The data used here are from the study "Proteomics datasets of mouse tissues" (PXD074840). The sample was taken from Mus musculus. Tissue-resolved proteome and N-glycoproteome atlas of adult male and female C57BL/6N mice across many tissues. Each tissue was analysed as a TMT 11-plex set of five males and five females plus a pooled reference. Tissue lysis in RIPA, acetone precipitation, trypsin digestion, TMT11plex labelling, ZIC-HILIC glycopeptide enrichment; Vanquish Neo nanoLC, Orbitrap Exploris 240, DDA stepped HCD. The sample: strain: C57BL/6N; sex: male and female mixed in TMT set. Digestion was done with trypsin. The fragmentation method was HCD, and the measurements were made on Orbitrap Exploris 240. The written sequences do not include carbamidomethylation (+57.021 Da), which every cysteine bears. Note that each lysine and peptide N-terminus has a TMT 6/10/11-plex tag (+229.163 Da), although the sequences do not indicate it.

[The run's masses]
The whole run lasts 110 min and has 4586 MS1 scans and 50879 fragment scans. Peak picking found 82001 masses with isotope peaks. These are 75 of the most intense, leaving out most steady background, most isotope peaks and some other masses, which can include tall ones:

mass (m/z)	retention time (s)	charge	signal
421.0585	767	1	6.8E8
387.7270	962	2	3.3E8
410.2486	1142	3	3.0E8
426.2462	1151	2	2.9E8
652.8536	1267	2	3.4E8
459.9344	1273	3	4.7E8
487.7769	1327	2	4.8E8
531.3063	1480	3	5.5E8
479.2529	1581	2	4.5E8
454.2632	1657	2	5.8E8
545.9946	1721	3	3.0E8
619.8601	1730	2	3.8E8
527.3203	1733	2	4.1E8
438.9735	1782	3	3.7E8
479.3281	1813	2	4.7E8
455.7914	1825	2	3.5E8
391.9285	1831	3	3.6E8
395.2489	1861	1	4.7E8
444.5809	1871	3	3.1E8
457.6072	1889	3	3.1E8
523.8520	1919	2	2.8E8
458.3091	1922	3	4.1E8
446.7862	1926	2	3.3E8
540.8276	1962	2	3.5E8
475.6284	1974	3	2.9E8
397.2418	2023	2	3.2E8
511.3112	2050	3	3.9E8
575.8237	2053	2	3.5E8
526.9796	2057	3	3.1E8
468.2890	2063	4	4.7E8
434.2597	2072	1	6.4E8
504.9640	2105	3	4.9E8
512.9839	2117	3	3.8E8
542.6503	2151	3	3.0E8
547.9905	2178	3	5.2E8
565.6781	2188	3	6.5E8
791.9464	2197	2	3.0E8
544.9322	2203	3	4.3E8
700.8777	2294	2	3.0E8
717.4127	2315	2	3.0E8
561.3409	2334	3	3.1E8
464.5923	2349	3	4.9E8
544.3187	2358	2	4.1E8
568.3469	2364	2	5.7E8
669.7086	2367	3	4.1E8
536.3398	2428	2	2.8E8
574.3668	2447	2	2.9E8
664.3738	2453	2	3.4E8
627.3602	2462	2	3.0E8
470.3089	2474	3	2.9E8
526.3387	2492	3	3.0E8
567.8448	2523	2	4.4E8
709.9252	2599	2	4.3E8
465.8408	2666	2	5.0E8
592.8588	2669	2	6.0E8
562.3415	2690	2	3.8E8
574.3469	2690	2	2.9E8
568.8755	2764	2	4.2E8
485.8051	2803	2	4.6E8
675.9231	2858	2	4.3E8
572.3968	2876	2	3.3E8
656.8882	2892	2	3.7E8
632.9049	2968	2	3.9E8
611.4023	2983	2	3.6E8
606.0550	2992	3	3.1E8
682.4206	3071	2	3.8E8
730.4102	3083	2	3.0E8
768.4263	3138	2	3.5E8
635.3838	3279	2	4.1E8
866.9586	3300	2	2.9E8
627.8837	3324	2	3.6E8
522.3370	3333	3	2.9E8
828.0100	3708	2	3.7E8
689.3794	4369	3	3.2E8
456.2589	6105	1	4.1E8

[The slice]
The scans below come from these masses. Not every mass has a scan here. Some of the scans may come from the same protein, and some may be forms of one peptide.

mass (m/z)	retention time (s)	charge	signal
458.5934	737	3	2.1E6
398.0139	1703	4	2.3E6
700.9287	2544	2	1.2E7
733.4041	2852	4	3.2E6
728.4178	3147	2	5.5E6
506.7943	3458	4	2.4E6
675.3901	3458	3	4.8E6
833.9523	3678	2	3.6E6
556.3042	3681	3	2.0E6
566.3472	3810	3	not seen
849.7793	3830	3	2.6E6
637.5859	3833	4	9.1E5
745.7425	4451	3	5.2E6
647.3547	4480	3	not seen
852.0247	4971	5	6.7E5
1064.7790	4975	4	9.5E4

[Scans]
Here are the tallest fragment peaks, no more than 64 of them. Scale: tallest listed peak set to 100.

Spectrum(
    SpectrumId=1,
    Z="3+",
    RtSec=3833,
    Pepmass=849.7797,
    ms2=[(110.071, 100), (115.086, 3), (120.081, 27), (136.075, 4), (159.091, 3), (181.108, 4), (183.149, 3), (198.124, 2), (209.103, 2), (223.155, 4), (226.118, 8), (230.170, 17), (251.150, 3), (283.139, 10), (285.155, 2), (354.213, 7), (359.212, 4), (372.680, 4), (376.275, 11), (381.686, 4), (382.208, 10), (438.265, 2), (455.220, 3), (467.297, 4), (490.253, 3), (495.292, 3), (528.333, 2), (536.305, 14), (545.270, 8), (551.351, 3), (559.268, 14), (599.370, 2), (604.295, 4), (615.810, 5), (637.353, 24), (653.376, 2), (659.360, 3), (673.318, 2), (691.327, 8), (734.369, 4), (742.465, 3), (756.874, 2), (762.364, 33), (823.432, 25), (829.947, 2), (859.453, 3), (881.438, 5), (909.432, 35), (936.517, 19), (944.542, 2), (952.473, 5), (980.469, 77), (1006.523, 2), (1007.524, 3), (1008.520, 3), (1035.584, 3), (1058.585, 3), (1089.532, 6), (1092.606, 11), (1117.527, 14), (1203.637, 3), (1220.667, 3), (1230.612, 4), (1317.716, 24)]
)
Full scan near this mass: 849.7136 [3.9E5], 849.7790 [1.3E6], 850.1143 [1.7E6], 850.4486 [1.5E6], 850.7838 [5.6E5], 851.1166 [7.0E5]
Candidate: EMNSAFAHLPQGVLWTCK (prob. 0.99)
Protein: UDP-glucuronosyltransferase 3A2 (Ugt3a2, Q8JZZ0) (or a close relative)
Peak assignments: 110.07 -> H immonium | 980.47 -> b7 | 909.43 -> b6 | 762.36 -> b5 | 120.08 -> F immonium | 823.43 -> y4 | 637.35 -> y3 | 1317.72 -> y9 | 936.52 -> y5 | 230.17 -> whole tag | 559.27 -> b8++ | 536.31 -> y2 | 1117.53 -> b8 | 376.28 -> y1 | 1092.61 -> y7 | 283.14 -> internal PQG | 382.21 -> internal PQGV | 226.12 -> internal PQ | 691.33 -> b4 | 1089.53 -> a8 | 881.44 -> a6 | 615.81 -> b9++ | 952.47 -> a7 | 223.16 -> internal HL-CO | 604.30 -> b3 | 1230.61 -> b9 | 359.21 -> b1 | 734.37 -> a5 | 181.11 -> internal AH-CO | 1220.67 -> y8 | 1035.58 -> y6 | 251.15 -> internal HL | 1203.64 -> y8-NH3 | 495.29 -> internal PQGVL | 159.09 -> W immonium | 659.36 -> y9++ | 490.25 -> b2 | 209.10 -> internal AH | 285.16 -> internal QGV | 673.32 -> b4-H2O | 1006.52 -> b16++ | 198.12 -> internal PQ-CO | 756.87 -> b12++
Another precursor seems to contribute: GQILTMANPIIGNGGAPDTTARDELGLNK [z=4] - 528.33 -> b3 | 742.47 -> b5 | 944.54 -> b7 | 1058.59 -> b8

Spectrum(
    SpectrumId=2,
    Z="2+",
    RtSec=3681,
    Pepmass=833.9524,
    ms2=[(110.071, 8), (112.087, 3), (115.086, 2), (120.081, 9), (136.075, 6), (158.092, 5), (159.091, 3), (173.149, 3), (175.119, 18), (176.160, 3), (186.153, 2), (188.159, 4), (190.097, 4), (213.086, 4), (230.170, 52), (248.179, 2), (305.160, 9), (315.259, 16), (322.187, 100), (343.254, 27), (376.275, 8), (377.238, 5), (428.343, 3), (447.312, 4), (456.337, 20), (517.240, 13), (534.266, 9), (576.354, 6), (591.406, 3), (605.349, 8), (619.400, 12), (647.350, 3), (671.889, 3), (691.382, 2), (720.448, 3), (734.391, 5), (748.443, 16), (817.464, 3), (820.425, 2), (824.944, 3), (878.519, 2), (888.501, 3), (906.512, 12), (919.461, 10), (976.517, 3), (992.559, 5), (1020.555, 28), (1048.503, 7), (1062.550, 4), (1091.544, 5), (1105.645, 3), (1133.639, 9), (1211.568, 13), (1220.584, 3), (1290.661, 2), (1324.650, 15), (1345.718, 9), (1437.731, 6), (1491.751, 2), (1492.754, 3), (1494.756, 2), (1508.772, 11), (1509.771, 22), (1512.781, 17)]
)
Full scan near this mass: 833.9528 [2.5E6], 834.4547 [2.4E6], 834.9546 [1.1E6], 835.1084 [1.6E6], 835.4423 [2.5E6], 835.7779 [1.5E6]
Candidate: LLYESANIPDFR (prob. 0.99)
Protein: UDP-glucuronosyltransferase 3A2 (Ugt3a2, Q8JZZ0)
Peak assignments: 322.19 -> y2 | 230.17 -> whole tag | 1020.56 -> b7 | 343.25 -> b1 | 456.34 -> b2 | 175.12 -> y1 | 748.44 -> b4 | 315.26 -> a1 | 1324.65 -> y11 | 1211.57 -> y10 | 517.24 -> y4-NH3 | 619.40 -> b3 | 906.51 -> b6 | 919.46 -> y8 | 305.16 -> y2-NH3 | 120.08 -> F immonium | 534.27 -> y4 | 1133.64 -> b8 | 1345.72 -> b10 | 1048.50 -> y9 | 136.08 -> Y immonium | 992.56 -> a7 | 158.09 -> y1-NH3 | 213.09 -> internal PD | 817.46 -> b5-H2O | 720.45 -> a4 | 591.41 -> a3 | 888.50 -> b6-H2O | 428.34 -> a2 | 1105.65 -> a8 | 647.35 -> y5 | 824.94 -> p-H2O++ | 112.09 -> R-NH3 immonium | 878.52 -> a6

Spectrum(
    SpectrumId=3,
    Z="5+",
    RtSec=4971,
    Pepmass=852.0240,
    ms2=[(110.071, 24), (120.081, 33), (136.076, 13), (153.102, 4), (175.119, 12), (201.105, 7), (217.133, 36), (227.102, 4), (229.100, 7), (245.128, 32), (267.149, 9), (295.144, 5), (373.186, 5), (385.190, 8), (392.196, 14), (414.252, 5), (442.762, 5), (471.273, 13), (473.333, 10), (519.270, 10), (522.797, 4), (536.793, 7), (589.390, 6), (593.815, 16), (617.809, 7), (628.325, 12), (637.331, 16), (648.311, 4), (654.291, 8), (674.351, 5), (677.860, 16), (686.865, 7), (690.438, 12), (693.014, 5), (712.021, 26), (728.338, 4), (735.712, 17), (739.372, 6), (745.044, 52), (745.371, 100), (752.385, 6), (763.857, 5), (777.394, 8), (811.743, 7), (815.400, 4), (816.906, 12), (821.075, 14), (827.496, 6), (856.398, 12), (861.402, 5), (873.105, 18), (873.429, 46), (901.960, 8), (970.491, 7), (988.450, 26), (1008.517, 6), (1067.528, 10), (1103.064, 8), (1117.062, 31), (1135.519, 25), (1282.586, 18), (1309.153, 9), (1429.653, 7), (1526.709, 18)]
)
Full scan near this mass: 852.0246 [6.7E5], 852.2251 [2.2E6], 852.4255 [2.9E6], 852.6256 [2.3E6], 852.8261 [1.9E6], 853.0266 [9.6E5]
Candidate: LFVTHGGMNSVMEAVHHGVPMVGIPFFFDQPENMVR (prob. 0.99)
Protein: UDP-glucuronosyltransferase 3A2 (Ugt3a2, Q8JZZ0)
Peak assignments: 745.37 -> y6 | 745.04 -> b19+++ | 873.43 -> y7 | 217.13 -> internal PF-CO | 120.08 -> F immonium | 245.13 -> internal PF | 1117.06 -> b19++ | 988.45 -> y8 | 712.02 -> b18+++ | 1135.52 -> y9 | 110.07 -> H immonium | 1282.59 -> y10 | 1526.71 -> y12 | 873.11 -> b23+++ | 677.86 -> b11-H2O++ | 593.82 -> b9++ | 637.33 -> b10++ | 392.20 -> internal PFF | 821.08 -> b21+++ | 471.27 -> b7++ | 628.33 -> b10-H2O++ | 816.91 -> b13++ | 856.40 -> y7-NH3 | 175.12 -> y1 | 690.44 -> b4 | 519.27 -> y4 | 1067.53 -> b18++ | 267.15 -> internal FF-CO | 1309.15 -> b23++ | 385.19 -> internal GVPM | 901.96 -> b15++ | 777.39 -> b20+++ | 654.29 -> internal PFFFD | 970.49 -> b16++ | 686.87 -> b11++ | 1429.65 -> y11 | 229.10 -> internal PM | 536.79 -> b8++ | 201.11 -> internal PM-CO | 589.39 -> b3 | 752.39 -> b12++ | 827.50 -> b5 | 693.01 -> b17+++ | 295.14 -> internal FF | 442.76 -> b6++ | 763.86 -> y12++ | 373.19 -> y6++ | 414.25 -> b5++ | 227.10 -> internal PE | 648.31 -> y5 | 728.34 -> y6-NH3

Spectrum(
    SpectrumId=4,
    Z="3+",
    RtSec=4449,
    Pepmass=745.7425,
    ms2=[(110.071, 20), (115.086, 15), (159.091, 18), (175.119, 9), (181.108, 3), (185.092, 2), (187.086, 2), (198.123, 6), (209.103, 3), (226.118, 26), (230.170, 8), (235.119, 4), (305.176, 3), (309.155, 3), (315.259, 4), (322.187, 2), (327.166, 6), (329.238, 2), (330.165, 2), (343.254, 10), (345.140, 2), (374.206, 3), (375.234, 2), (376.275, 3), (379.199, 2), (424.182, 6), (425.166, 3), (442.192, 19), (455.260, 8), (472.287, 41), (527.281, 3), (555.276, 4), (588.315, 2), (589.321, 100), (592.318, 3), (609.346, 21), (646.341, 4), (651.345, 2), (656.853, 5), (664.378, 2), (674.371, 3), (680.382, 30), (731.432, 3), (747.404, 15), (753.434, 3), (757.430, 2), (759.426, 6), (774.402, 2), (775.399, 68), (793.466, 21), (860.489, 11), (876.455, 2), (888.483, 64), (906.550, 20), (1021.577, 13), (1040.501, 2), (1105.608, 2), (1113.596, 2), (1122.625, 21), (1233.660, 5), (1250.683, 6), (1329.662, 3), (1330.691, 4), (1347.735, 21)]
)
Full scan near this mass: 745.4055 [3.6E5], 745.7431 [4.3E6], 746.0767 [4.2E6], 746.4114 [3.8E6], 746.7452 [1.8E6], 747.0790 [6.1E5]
Candidate: IMDWLPQTDLLAHPSIR (prob. 0.99)
Protein: UDP-glucuronosyltransferase 3A2 (Ugt3a2, Q8JZZ0)
Peak assignments: 589.32 -> b3 | 775.40 -> b4 | 888.48 -> b5 | 472.29 -> y4 | 680.38 -> y6 | 226.12 -> internal PQ | 793.47 -> y7 | 1347.74 -> y12 | 1122.63 -> y10 | 609.35 -> y5 | 110.07 -> H immonium | 906.55 -> y8 | 442.19 -> internal PQTD | 159.09 -> W immonium | 747.40 -> a4 | 1021.58 -> y9 | 860.49 -> a5 | 343.25 -> b1 | 175.12 -> y1 | 230.17 -> whole tag | 455.26 -> y4-NH3 | 1250.68 -> y11 | 198.12 -> internal PQ-CO | 327.17 -> internal PQT | 1233.66 -> y11-NH3 | 315.26 -> a1 | 555.28 -> internal PQTDL | 235.12 -> internal HP | 1329.66 -> b9 | 309.16 -> internal PQT-H2O | 305.18 -> y5++ | 209.10 -> internal AH | 674.37 -> y12++ | 592.32 -> y5-NH3 | 181.11 -> internal AH-CO | 330.17 -> internal TDL | 1113.60 -> b7 | 322.19 -> internal LAH | 1105.61 -> y10-NH3 | 185.09 -> internal PS | 375.23 -> y3 | 345.14 -> internal QTD

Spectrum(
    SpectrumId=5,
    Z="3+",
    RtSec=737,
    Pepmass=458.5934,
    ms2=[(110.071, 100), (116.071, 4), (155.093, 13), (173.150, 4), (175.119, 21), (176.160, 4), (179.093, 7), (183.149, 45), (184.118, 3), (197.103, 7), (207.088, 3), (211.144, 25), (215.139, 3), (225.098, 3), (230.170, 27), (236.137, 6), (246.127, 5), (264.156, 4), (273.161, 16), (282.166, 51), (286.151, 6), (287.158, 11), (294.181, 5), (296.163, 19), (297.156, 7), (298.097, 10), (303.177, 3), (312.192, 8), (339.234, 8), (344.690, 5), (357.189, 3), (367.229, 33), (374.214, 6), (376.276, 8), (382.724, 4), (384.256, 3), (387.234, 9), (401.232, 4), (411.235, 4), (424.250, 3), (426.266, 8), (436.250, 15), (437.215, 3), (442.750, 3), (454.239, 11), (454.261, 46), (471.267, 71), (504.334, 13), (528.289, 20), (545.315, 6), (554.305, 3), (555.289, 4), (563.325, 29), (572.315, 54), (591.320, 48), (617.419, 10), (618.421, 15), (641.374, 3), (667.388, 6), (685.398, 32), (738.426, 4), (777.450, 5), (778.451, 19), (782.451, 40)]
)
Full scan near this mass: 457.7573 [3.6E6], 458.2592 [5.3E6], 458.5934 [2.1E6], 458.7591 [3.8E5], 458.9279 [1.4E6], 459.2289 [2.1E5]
Candidate: HSHPLTPAQR with an M+1 precursor (prob. 0.99)
Protein: UDP-glucuronosyltransferase 3A2 (Ugt3a2, Q8JZZ0)
Peak assignments: 110.07 -> H immonium | 471.27 -> y4 | 572.32 -> y5 | 591.32 -> b3 | 454.26 -> b2 | 183.15 -> internal PL-CO | 782.45 -> y7 | 367.23 -> b1 | 685.40 -> y6 | 563.33 -> a3 | 230.17 -> whole tag | 211.14 -> internal PL | 175.12 -> y1 | 296.16 -> b3++ | 436.25 -> b2-H2O | 454.24 -> y4-NH3 | 287.16 -> b3-H2O++ | 339.23 -> a1 | 312.19 -> internal PLT | 426.27 -> a2 | 297.16 -> internal PAQ | 197.10 -> internal SH-CO | 286.15 -> y2-NH3 | 236.14 -> y4++ | 667.39 -> y6-H2O | 374.21 -> y3 | 344.69 -> b4++ | 294.18 -> internal PLT-H2O | 401.23 -> b5++ | 382.72 -> y7-H2O++ | 555.29 -> y5-NH3 | 442.75 -> b6-H2O++ | 554.31 -> y5-H2O | 357.19 -> y3-NH3 | 303.18 -> y2 | 184.12 -> b1++ | 215.14 -> internal LT | 225.10 -> internal SH | 207.09 -> internal SH-H2O

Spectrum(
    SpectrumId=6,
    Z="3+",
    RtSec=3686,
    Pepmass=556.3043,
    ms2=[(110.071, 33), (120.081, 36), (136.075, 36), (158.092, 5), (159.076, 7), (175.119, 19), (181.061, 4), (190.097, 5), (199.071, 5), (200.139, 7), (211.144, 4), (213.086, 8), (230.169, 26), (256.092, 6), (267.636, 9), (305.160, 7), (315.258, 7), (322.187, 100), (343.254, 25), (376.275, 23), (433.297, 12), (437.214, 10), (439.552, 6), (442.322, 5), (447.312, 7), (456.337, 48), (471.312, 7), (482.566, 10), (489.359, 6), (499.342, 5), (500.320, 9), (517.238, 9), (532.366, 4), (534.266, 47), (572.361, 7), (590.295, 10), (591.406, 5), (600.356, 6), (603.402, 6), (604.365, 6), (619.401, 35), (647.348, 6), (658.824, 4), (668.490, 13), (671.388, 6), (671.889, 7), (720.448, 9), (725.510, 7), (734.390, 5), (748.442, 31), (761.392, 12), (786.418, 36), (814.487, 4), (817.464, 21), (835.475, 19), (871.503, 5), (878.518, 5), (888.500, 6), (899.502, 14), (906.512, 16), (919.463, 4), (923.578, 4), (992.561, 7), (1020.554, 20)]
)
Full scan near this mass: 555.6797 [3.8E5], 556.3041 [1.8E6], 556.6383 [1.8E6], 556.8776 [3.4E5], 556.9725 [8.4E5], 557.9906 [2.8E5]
The same neutral mass as scan 2, in a different charge state and at about the same time. The peaks in common include that scan's b4, b6, b7, y1, y2, y4, y5 and y8.
Candidate: LLYESANIPDFR (prob. 0.99)
Protein: UDP-glucuronosyltransferase 3A2 (Ugt3a2, Q8JZZ0)
Peak assignments: 322.19 -> y2 | 456.34 -> b2 | 534.27 -> y4 | 120.08 -> F immonium | 136.08 -> Y immonium | 619.40 -> b3 | 748.44 -> b4 | 230.17 -> whole tag | 343.25 -> b1 | 817.46 -> b5-H2O | 1020.55 -> b7 | 835.48 -> b5 | 175.12 -> y1 | 906.51 -> b6 | 761.39 -> y6 | 437.21 -> y3 | 720.45 -> a4 | 517.24 -> y4-NH3 | 267.64 -> y4++ | 213.09 -> internal PD | 305.16 -> y2-NH3 | 159.08 -> internal SA | 315.26 -> a1 | 992.56 -> a7 | 888.50 -> b6-H2O | 647.35 -> y5 | 878.52 -> a6 | 591.41 -> a3 | 158.09 -> y1-NH3 | 919.46 -> y8 | 211.14 -> internal IP

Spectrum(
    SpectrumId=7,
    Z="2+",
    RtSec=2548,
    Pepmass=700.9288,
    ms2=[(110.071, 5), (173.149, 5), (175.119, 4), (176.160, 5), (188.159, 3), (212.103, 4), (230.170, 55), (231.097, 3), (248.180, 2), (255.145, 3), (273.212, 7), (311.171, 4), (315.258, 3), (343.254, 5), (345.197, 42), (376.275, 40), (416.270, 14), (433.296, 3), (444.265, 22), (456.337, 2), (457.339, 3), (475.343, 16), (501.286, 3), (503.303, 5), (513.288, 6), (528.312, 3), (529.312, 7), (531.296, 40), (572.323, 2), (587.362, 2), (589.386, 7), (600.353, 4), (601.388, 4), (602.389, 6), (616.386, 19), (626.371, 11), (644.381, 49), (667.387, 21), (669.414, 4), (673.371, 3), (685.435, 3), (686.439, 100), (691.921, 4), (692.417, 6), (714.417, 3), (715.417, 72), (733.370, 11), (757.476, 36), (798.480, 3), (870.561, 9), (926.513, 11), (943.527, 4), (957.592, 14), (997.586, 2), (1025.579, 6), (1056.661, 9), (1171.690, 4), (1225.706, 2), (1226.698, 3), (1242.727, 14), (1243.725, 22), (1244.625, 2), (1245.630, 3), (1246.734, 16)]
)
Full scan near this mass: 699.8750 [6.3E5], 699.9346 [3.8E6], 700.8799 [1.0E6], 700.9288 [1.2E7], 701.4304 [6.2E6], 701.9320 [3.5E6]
Candidate: DVSLAPNVK (prob. 0.99)
Protein: UDP-glucuronosyltransferase 3A2 (Ugt3a2, Q8JZZ0) (or a close relative)
Peak assignments: 686.44 -> y4 | 715.42 -> b5 | 230.17 -> whole tag | 644.38 -> b4 | 345.20 -> b1 | 531.30 -> b3 | 376.28 -> y1 | 757.48 -> y5 | 444.27 -> b2 | 616.39 -> a4 | 475.34 -> y2 | 957.59 -> y7 | 416.27 -> a2 | 926.51 -> b7 | 626.37 -> b4-H2O | 870.56 -> y6 | 1056.66 -> y8 | 589.39 -> y3 | 692.42 -> p-NH3++ | 1025.58 -> b8 | 513.29 -> b3-H2O | 503.30 -> a3 | 212.10 -> internal PN | 691.92 -> p-H2O++ | 669.41 -> y4-NH3 | 311.17 -> internal PNV | 997.59 -> a8

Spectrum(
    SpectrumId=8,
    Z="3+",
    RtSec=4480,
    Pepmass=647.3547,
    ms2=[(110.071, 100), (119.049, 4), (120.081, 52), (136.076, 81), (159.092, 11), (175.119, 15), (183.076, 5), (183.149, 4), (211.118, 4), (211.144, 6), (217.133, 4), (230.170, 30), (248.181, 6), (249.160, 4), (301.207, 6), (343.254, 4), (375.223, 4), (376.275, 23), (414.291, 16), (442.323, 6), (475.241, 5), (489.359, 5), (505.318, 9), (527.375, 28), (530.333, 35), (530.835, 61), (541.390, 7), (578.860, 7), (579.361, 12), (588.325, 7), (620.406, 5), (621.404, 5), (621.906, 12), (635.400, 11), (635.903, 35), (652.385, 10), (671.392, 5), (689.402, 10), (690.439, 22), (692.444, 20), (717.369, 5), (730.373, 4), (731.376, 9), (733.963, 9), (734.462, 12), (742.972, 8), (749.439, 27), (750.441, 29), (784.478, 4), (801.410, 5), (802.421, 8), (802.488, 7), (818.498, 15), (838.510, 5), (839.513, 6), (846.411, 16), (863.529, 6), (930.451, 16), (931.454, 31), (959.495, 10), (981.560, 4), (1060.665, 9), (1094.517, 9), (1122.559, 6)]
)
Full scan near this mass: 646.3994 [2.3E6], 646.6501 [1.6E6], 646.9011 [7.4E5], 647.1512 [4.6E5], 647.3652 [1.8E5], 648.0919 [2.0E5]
Candidate: AIIYQYIEEIYHR (prob. 0.99)
Protein: Squalene synthase (Fdft1, P53798)
Peak assignments: 110.07 -> H immonium | 136.08 -> Y immonium | 230.17 -> whole tag | 527.38 -> b3 | 690.44 -> b4 | 846.41 -> y6 | 414.29 -> b2 | 175.12 -> y1 | 818.50 -> b5 | 959.50 -> y7 | 588.33 -> y4 | 301.21 -> b1 | 1122.56 -> y8 | 717.37 -> y5 | 475.24 -> y3 | 981.56 -> b6

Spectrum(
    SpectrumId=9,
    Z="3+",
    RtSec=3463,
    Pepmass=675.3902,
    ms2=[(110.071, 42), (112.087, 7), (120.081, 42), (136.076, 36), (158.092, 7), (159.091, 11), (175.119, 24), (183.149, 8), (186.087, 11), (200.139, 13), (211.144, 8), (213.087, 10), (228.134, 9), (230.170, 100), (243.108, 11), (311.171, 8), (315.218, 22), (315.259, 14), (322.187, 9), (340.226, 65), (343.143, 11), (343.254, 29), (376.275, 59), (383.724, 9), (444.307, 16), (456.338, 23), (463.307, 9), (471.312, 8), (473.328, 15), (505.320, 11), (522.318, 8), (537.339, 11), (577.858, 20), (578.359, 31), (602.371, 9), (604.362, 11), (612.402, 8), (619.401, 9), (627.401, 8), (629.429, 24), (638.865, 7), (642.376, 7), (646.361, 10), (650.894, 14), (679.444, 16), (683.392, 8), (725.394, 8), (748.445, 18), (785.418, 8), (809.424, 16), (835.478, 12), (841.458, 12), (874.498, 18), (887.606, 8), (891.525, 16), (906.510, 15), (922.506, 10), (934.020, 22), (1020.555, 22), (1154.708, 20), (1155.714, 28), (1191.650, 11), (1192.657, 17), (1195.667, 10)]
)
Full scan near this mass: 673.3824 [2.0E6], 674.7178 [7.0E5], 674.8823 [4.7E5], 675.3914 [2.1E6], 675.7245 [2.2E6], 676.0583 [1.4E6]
Compared with scan 6, this peptide measures about 357.26 Da heavier. Shared peaks include that scan's b1, b2, b3, b4, b5, b6 and b7. Moved by the same mass: scan 6's y2 to 679.44 (y3 here), y4 to 891.53 (y5 here).
Candidate: LLYESANIPDFRK (prob. 0.99)
Protein: UDP-glucuronosyltransferase 3A2 (Ugt3a2, Q8JZZ0)
Peak assignments: 230.17 -> whole tag | 340.23 -> y3++ | 376.28 -> y1 | 120.08 -> F immonium | 136.08 -> Y immonium | 343.25 -> b1 | 456.34 -> b2 | 1020.56 -> b7 | 748.45 -> b4 | 874.50 -> y5-NH3 | 891.53 -> y5 | 679.44 -> y3 | 906.51 -> b6 | 315.26 -> a1 | 835.48 -> b5 | 841.46 -> y12++ | 619.40 -> b3 | 112.09 -> R-NH3 immonium | 638.87 -> y9++

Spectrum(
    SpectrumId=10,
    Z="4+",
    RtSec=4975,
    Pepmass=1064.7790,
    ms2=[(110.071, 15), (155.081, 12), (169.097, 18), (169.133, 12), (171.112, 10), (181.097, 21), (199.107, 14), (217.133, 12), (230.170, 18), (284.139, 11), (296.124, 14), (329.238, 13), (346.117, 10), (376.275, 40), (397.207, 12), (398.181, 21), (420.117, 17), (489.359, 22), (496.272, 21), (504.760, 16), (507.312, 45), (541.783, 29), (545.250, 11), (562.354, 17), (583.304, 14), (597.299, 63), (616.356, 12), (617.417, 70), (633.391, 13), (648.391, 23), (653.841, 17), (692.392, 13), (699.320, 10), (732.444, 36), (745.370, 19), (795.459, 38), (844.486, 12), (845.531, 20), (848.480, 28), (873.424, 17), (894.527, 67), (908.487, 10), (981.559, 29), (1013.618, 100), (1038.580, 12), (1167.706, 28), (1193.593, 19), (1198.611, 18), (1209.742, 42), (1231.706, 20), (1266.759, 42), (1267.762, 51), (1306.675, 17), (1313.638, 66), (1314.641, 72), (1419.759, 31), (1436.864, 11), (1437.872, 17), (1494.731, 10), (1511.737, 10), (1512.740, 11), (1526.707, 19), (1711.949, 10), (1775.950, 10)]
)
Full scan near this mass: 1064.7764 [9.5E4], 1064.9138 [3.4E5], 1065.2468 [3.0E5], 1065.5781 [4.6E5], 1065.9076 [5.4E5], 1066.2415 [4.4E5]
Same neutral mass as scan 3, at another charge and at about the same time. The peaks in common include that scan's y6, y7 and y12.
Candidate: LFVTHGGMNSVMEAVHHGVPMVGIPFFFDQPENMVR (prob. 0.60)
Protein: UDP-glucuronosyltransferase 3A2 (Ugt3a2, Q8JZZ0), if the peptide is right
Peak assignments: 745.37 -> y6 | 1526.71 -> y12 | 230.17 -> whole tag | 873.42 -> y7 | 110.07 -> H immonium

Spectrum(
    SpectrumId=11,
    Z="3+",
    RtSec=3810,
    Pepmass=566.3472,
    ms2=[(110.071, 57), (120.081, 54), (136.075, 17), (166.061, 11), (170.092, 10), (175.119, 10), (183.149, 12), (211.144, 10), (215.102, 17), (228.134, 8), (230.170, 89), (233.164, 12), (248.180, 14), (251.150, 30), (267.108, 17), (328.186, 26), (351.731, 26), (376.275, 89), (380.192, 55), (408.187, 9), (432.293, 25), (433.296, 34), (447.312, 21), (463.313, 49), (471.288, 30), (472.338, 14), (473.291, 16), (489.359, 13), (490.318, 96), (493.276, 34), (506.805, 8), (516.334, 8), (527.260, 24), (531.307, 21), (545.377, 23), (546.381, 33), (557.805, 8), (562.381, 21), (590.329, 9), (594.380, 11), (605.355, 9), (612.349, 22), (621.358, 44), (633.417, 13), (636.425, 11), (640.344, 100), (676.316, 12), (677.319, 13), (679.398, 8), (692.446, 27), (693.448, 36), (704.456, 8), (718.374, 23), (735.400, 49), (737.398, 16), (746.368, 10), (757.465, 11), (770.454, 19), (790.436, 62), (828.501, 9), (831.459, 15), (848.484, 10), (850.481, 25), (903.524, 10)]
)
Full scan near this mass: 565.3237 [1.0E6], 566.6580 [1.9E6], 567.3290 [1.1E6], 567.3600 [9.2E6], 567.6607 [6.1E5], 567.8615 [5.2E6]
Candidate: KDIMDFLK (prob. 0.90)
Protein: UDP-glucuronosyltransferase 3A2 (Ugt3a2, Q8JZZ0)
Peak assignments: 230.17 -> whole tag | 376.28 -> y1 | 120.08 -> F immonium | 351.73 -> b2++ | 531.31 -> b5++ | 489.36 -> y2 | 636.43 -> y3

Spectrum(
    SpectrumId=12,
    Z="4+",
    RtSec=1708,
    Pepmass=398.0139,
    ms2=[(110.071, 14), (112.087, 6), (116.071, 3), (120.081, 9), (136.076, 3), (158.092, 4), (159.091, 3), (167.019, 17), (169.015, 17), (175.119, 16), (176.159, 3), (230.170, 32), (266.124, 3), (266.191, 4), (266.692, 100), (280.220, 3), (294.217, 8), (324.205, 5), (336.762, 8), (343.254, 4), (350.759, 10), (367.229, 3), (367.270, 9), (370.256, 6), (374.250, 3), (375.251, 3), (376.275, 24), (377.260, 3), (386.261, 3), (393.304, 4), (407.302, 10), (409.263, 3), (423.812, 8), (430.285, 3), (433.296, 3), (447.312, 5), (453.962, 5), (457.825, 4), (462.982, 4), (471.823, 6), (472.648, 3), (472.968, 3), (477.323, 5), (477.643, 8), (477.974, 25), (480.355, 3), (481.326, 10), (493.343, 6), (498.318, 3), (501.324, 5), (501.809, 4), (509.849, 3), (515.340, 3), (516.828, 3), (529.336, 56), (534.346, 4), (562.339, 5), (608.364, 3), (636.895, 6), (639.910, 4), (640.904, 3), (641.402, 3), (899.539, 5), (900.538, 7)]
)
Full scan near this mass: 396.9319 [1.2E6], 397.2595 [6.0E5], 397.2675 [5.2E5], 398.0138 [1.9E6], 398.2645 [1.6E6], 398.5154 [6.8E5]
Candidate: KIIEDKR (prob. 0.99)
Protein: UDP-glucuronosyltransferase 3A2 (Ugt3a2, Q8JZZ0)
Peak assignments: 266.69 -> y2++ | 529.34 -> b5++ | 230.17 -> whole tag | 175.12 -> y1 | 350.76 -> b2++ | 407.30 -> b3++ | 294.22 -> b1++ | 112.09 -> R-NH3 immonium | 471.82 -> b4++ | 324.21 -> y3++ | 501.81 -> y6++ | 158.09 -> y1-NH3

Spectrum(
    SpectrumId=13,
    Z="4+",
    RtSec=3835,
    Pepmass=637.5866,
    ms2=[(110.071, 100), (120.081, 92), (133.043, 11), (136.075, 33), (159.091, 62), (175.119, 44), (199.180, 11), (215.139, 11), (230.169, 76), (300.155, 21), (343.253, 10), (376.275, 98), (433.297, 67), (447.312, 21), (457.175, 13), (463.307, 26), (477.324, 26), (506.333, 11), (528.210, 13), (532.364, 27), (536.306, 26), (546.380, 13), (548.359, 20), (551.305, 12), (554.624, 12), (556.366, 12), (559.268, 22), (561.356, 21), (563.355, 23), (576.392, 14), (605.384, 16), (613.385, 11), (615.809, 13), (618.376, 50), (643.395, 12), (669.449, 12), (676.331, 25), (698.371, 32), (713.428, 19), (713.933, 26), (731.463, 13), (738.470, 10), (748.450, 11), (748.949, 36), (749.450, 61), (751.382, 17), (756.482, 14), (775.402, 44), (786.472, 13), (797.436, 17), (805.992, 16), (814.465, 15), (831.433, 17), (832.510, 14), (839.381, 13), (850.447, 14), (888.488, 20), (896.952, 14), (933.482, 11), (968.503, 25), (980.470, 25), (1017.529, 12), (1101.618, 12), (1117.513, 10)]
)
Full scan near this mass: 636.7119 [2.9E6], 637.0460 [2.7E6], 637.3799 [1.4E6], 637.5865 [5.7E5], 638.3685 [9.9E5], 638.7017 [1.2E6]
Same neutral mass as scan 1, at another charge and at about the same time. Recurring here: scan 1's b7, b8++, b9++, y1 and y2.
Candidate: EMNSAFAHLPQGVLWTCK (prob. 0.90)
Protein: UDP-glucuronosyltransferase 3A2 (Ugt3a2, Q8JZZ0) (or a close relative)
Peak assignments: 110.07 -> H immonium | 376.28 -> y1 | 120.08 -> F immonium | 230.17 -> whole tag | 159.09 -> W immonium | 536.31 -> y2 | 980.47 -> b7 | 559.27 -> b8++ | 615.81 -> b9++ | 133.04 -> C(cam) immonium
Another precursor seems to contribute: SSFFVNGLTLGGQK [z=3] - 551.31 -> b3 | 561.36 -> y3 | 618.38 -> y4 | 698.37 -> b4 | 731.46 -> y5 | 797.44 -> b5 | 832.51 -> y6 | 968.50 -> b7

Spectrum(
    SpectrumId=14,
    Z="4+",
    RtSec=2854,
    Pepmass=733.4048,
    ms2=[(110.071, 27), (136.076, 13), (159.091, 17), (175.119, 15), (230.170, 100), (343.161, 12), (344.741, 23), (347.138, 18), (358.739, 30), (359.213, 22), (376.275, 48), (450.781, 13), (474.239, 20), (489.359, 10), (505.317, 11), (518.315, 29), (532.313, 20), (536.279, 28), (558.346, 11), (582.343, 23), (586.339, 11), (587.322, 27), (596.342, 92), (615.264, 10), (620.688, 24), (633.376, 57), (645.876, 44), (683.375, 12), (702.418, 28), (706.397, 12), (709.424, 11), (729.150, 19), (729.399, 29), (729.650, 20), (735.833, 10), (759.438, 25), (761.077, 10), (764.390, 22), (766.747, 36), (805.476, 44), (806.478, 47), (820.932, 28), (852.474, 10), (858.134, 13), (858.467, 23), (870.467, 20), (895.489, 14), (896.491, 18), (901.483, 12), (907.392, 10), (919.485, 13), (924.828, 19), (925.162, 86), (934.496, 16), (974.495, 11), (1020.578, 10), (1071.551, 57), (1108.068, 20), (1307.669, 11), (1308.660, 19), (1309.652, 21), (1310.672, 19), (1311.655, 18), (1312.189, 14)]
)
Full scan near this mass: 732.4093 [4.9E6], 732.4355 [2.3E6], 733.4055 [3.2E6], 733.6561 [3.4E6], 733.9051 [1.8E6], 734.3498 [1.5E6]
Candidate: EKPSYQVINWRPPEDQEK (prob. 0.99)
Protein: UDP-glucuronosyltransferase 3A2 (Ugt3a2, Q8JZZ0)
Peak assignments: 230.17 -> whole tag | 596.34 -> b6++ | 1071.55 -> y7 | 633.38 -> y3 | 376.28 -> y1 | 645.88 -> b7++ | 766.75 -> b15+++ | 358.74 -> b2++ | 729.40 -> p-NH3++++ isotope | 702.42 -> b8++ | 820.93 -> y11++ | 536.28 -> y7++ | 759.44 -> b9++ | 620.69 -> b11+++ | 858.47 -> y17+++ isotope | 359.21 -> b1 | 764.39 -> y10++ | 729.65 -> p-NH3++++ 2nd isotope | 532.31 -> b5++ | 1108.07 -> y16++ | 870.47 -> y12++ | 729.15 -> p-NH3++++ | 159.09 -> W immonium | 934.50 -> y13++ | 858.13 -> y17+++ | 450.78 -> b4++ | 136.08 -> Y immonium | 505.32 -> y2 | 974.50 -> y6 | 852.47 -> b10++

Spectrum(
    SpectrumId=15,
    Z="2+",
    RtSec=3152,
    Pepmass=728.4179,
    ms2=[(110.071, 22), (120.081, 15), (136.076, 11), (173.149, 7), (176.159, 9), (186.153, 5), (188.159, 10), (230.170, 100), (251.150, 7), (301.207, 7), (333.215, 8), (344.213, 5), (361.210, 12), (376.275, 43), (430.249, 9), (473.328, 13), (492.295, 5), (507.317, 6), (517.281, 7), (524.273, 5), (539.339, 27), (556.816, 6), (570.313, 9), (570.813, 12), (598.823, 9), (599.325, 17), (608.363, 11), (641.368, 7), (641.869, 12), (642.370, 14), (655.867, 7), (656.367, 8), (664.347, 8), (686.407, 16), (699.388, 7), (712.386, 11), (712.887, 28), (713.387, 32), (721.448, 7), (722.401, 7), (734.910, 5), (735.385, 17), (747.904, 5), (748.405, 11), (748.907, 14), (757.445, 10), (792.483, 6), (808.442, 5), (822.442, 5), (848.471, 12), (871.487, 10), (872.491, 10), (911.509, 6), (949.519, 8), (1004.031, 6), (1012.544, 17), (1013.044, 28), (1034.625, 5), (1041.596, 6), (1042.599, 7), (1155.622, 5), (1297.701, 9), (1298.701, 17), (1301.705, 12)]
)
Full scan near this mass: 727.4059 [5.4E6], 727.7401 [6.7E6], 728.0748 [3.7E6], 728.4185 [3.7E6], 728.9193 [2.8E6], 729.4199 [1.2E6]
Candidate: AESFALTMK (prob. 0.99)
Protein: UDP-glucuronosyltransferase 3A2 (Ugt3a2, Q8JZZ0)
Peak assignments: 230.17 -> whole tag | 376.28 -> y1 | 735.39 -> b5 | 120.08 -> F immonium | 848.47 -> b6 | 608.36 -> y3 | 430.25 -> b2 | 664.35 -> b4 | 949.52 -> b7 | 517.28 -> b3 | 301.21 -> b1 | 721.45 -> y4 | 507.32 -> y2 | 792.48 -> y5 | 1155.62 -> y8
Another precursor seems to contribute: MYKEEGLNAFYK [z=3] - 524.27 -> b2 | 539.34 -> y2 | 686.41 -> y3 | 757.45 -> y4 | 871.49 -> y5 | 1041.60 -> y7

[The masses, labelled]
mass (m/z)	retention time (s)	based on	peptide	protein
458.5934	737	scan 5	HSHPLTPAQR with an M+1 precursor	Ugt3a2
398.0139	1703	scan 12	KIIEDKR	Ugt3a2
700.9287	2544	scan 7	DVSLAPNVK	Ugt3a2 (or a close relative)
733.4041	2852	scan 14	EKPSYQVINWRPPEDQEK	Ugt3a2
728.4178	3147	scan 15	AESFALTMK	Ugt3a2
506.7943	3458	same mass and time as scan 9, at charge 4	LLYESANIPDFRK	Ugt3a2
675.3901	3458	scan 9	LLYESANIPDFRK	Ugt3a2
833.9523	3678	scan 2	LLYESANIPDFR	Ugt3a2
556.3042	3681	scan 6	LLYESANIPDFR	Ugt3a2
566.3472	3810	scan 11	KDIMDFLK	Ugt3a2
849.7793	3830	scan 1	EMNSAFAHLPQGVLWTCK	Ugt3a2 (or a close relative)
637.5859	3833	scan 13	EMNSAFAHLPQGVLWTCK	Ugt3a2 (or a close relative)
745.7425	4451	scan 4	IMDWLPQTDLLAHPSIR	Ugt3a2
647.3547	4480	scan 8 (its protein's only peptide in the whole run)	AIIYQYIEEIYHR	Fdft1 (rests on one peptide)
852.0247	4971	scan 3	LFVTHGGMNSVMEAVHHGVPMVGIPFFFDQPENMVR	Ugt3a2
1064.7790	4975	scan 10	LFVTHGGMNSVMEAVHHGVPMVGIPFFFDQPENMVR (uncertain)	Ugt3a2, if the peptide is right

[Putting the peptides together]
- Scans 1, 2, 3, 4, 5, 6, 7, 9, 11, 12, 13, 14 and 15: 11 peptides of UDP-glucuronosyltransferase 3A2 (Ugt3a2, Q8JZZ0). These scans cover residues 56-86, 127-134, 315-332, 339-400, 417-432 and 445-454 of its 523 residues. 2 of the peptides could also come from a close relative. Scan 10 may belong here too.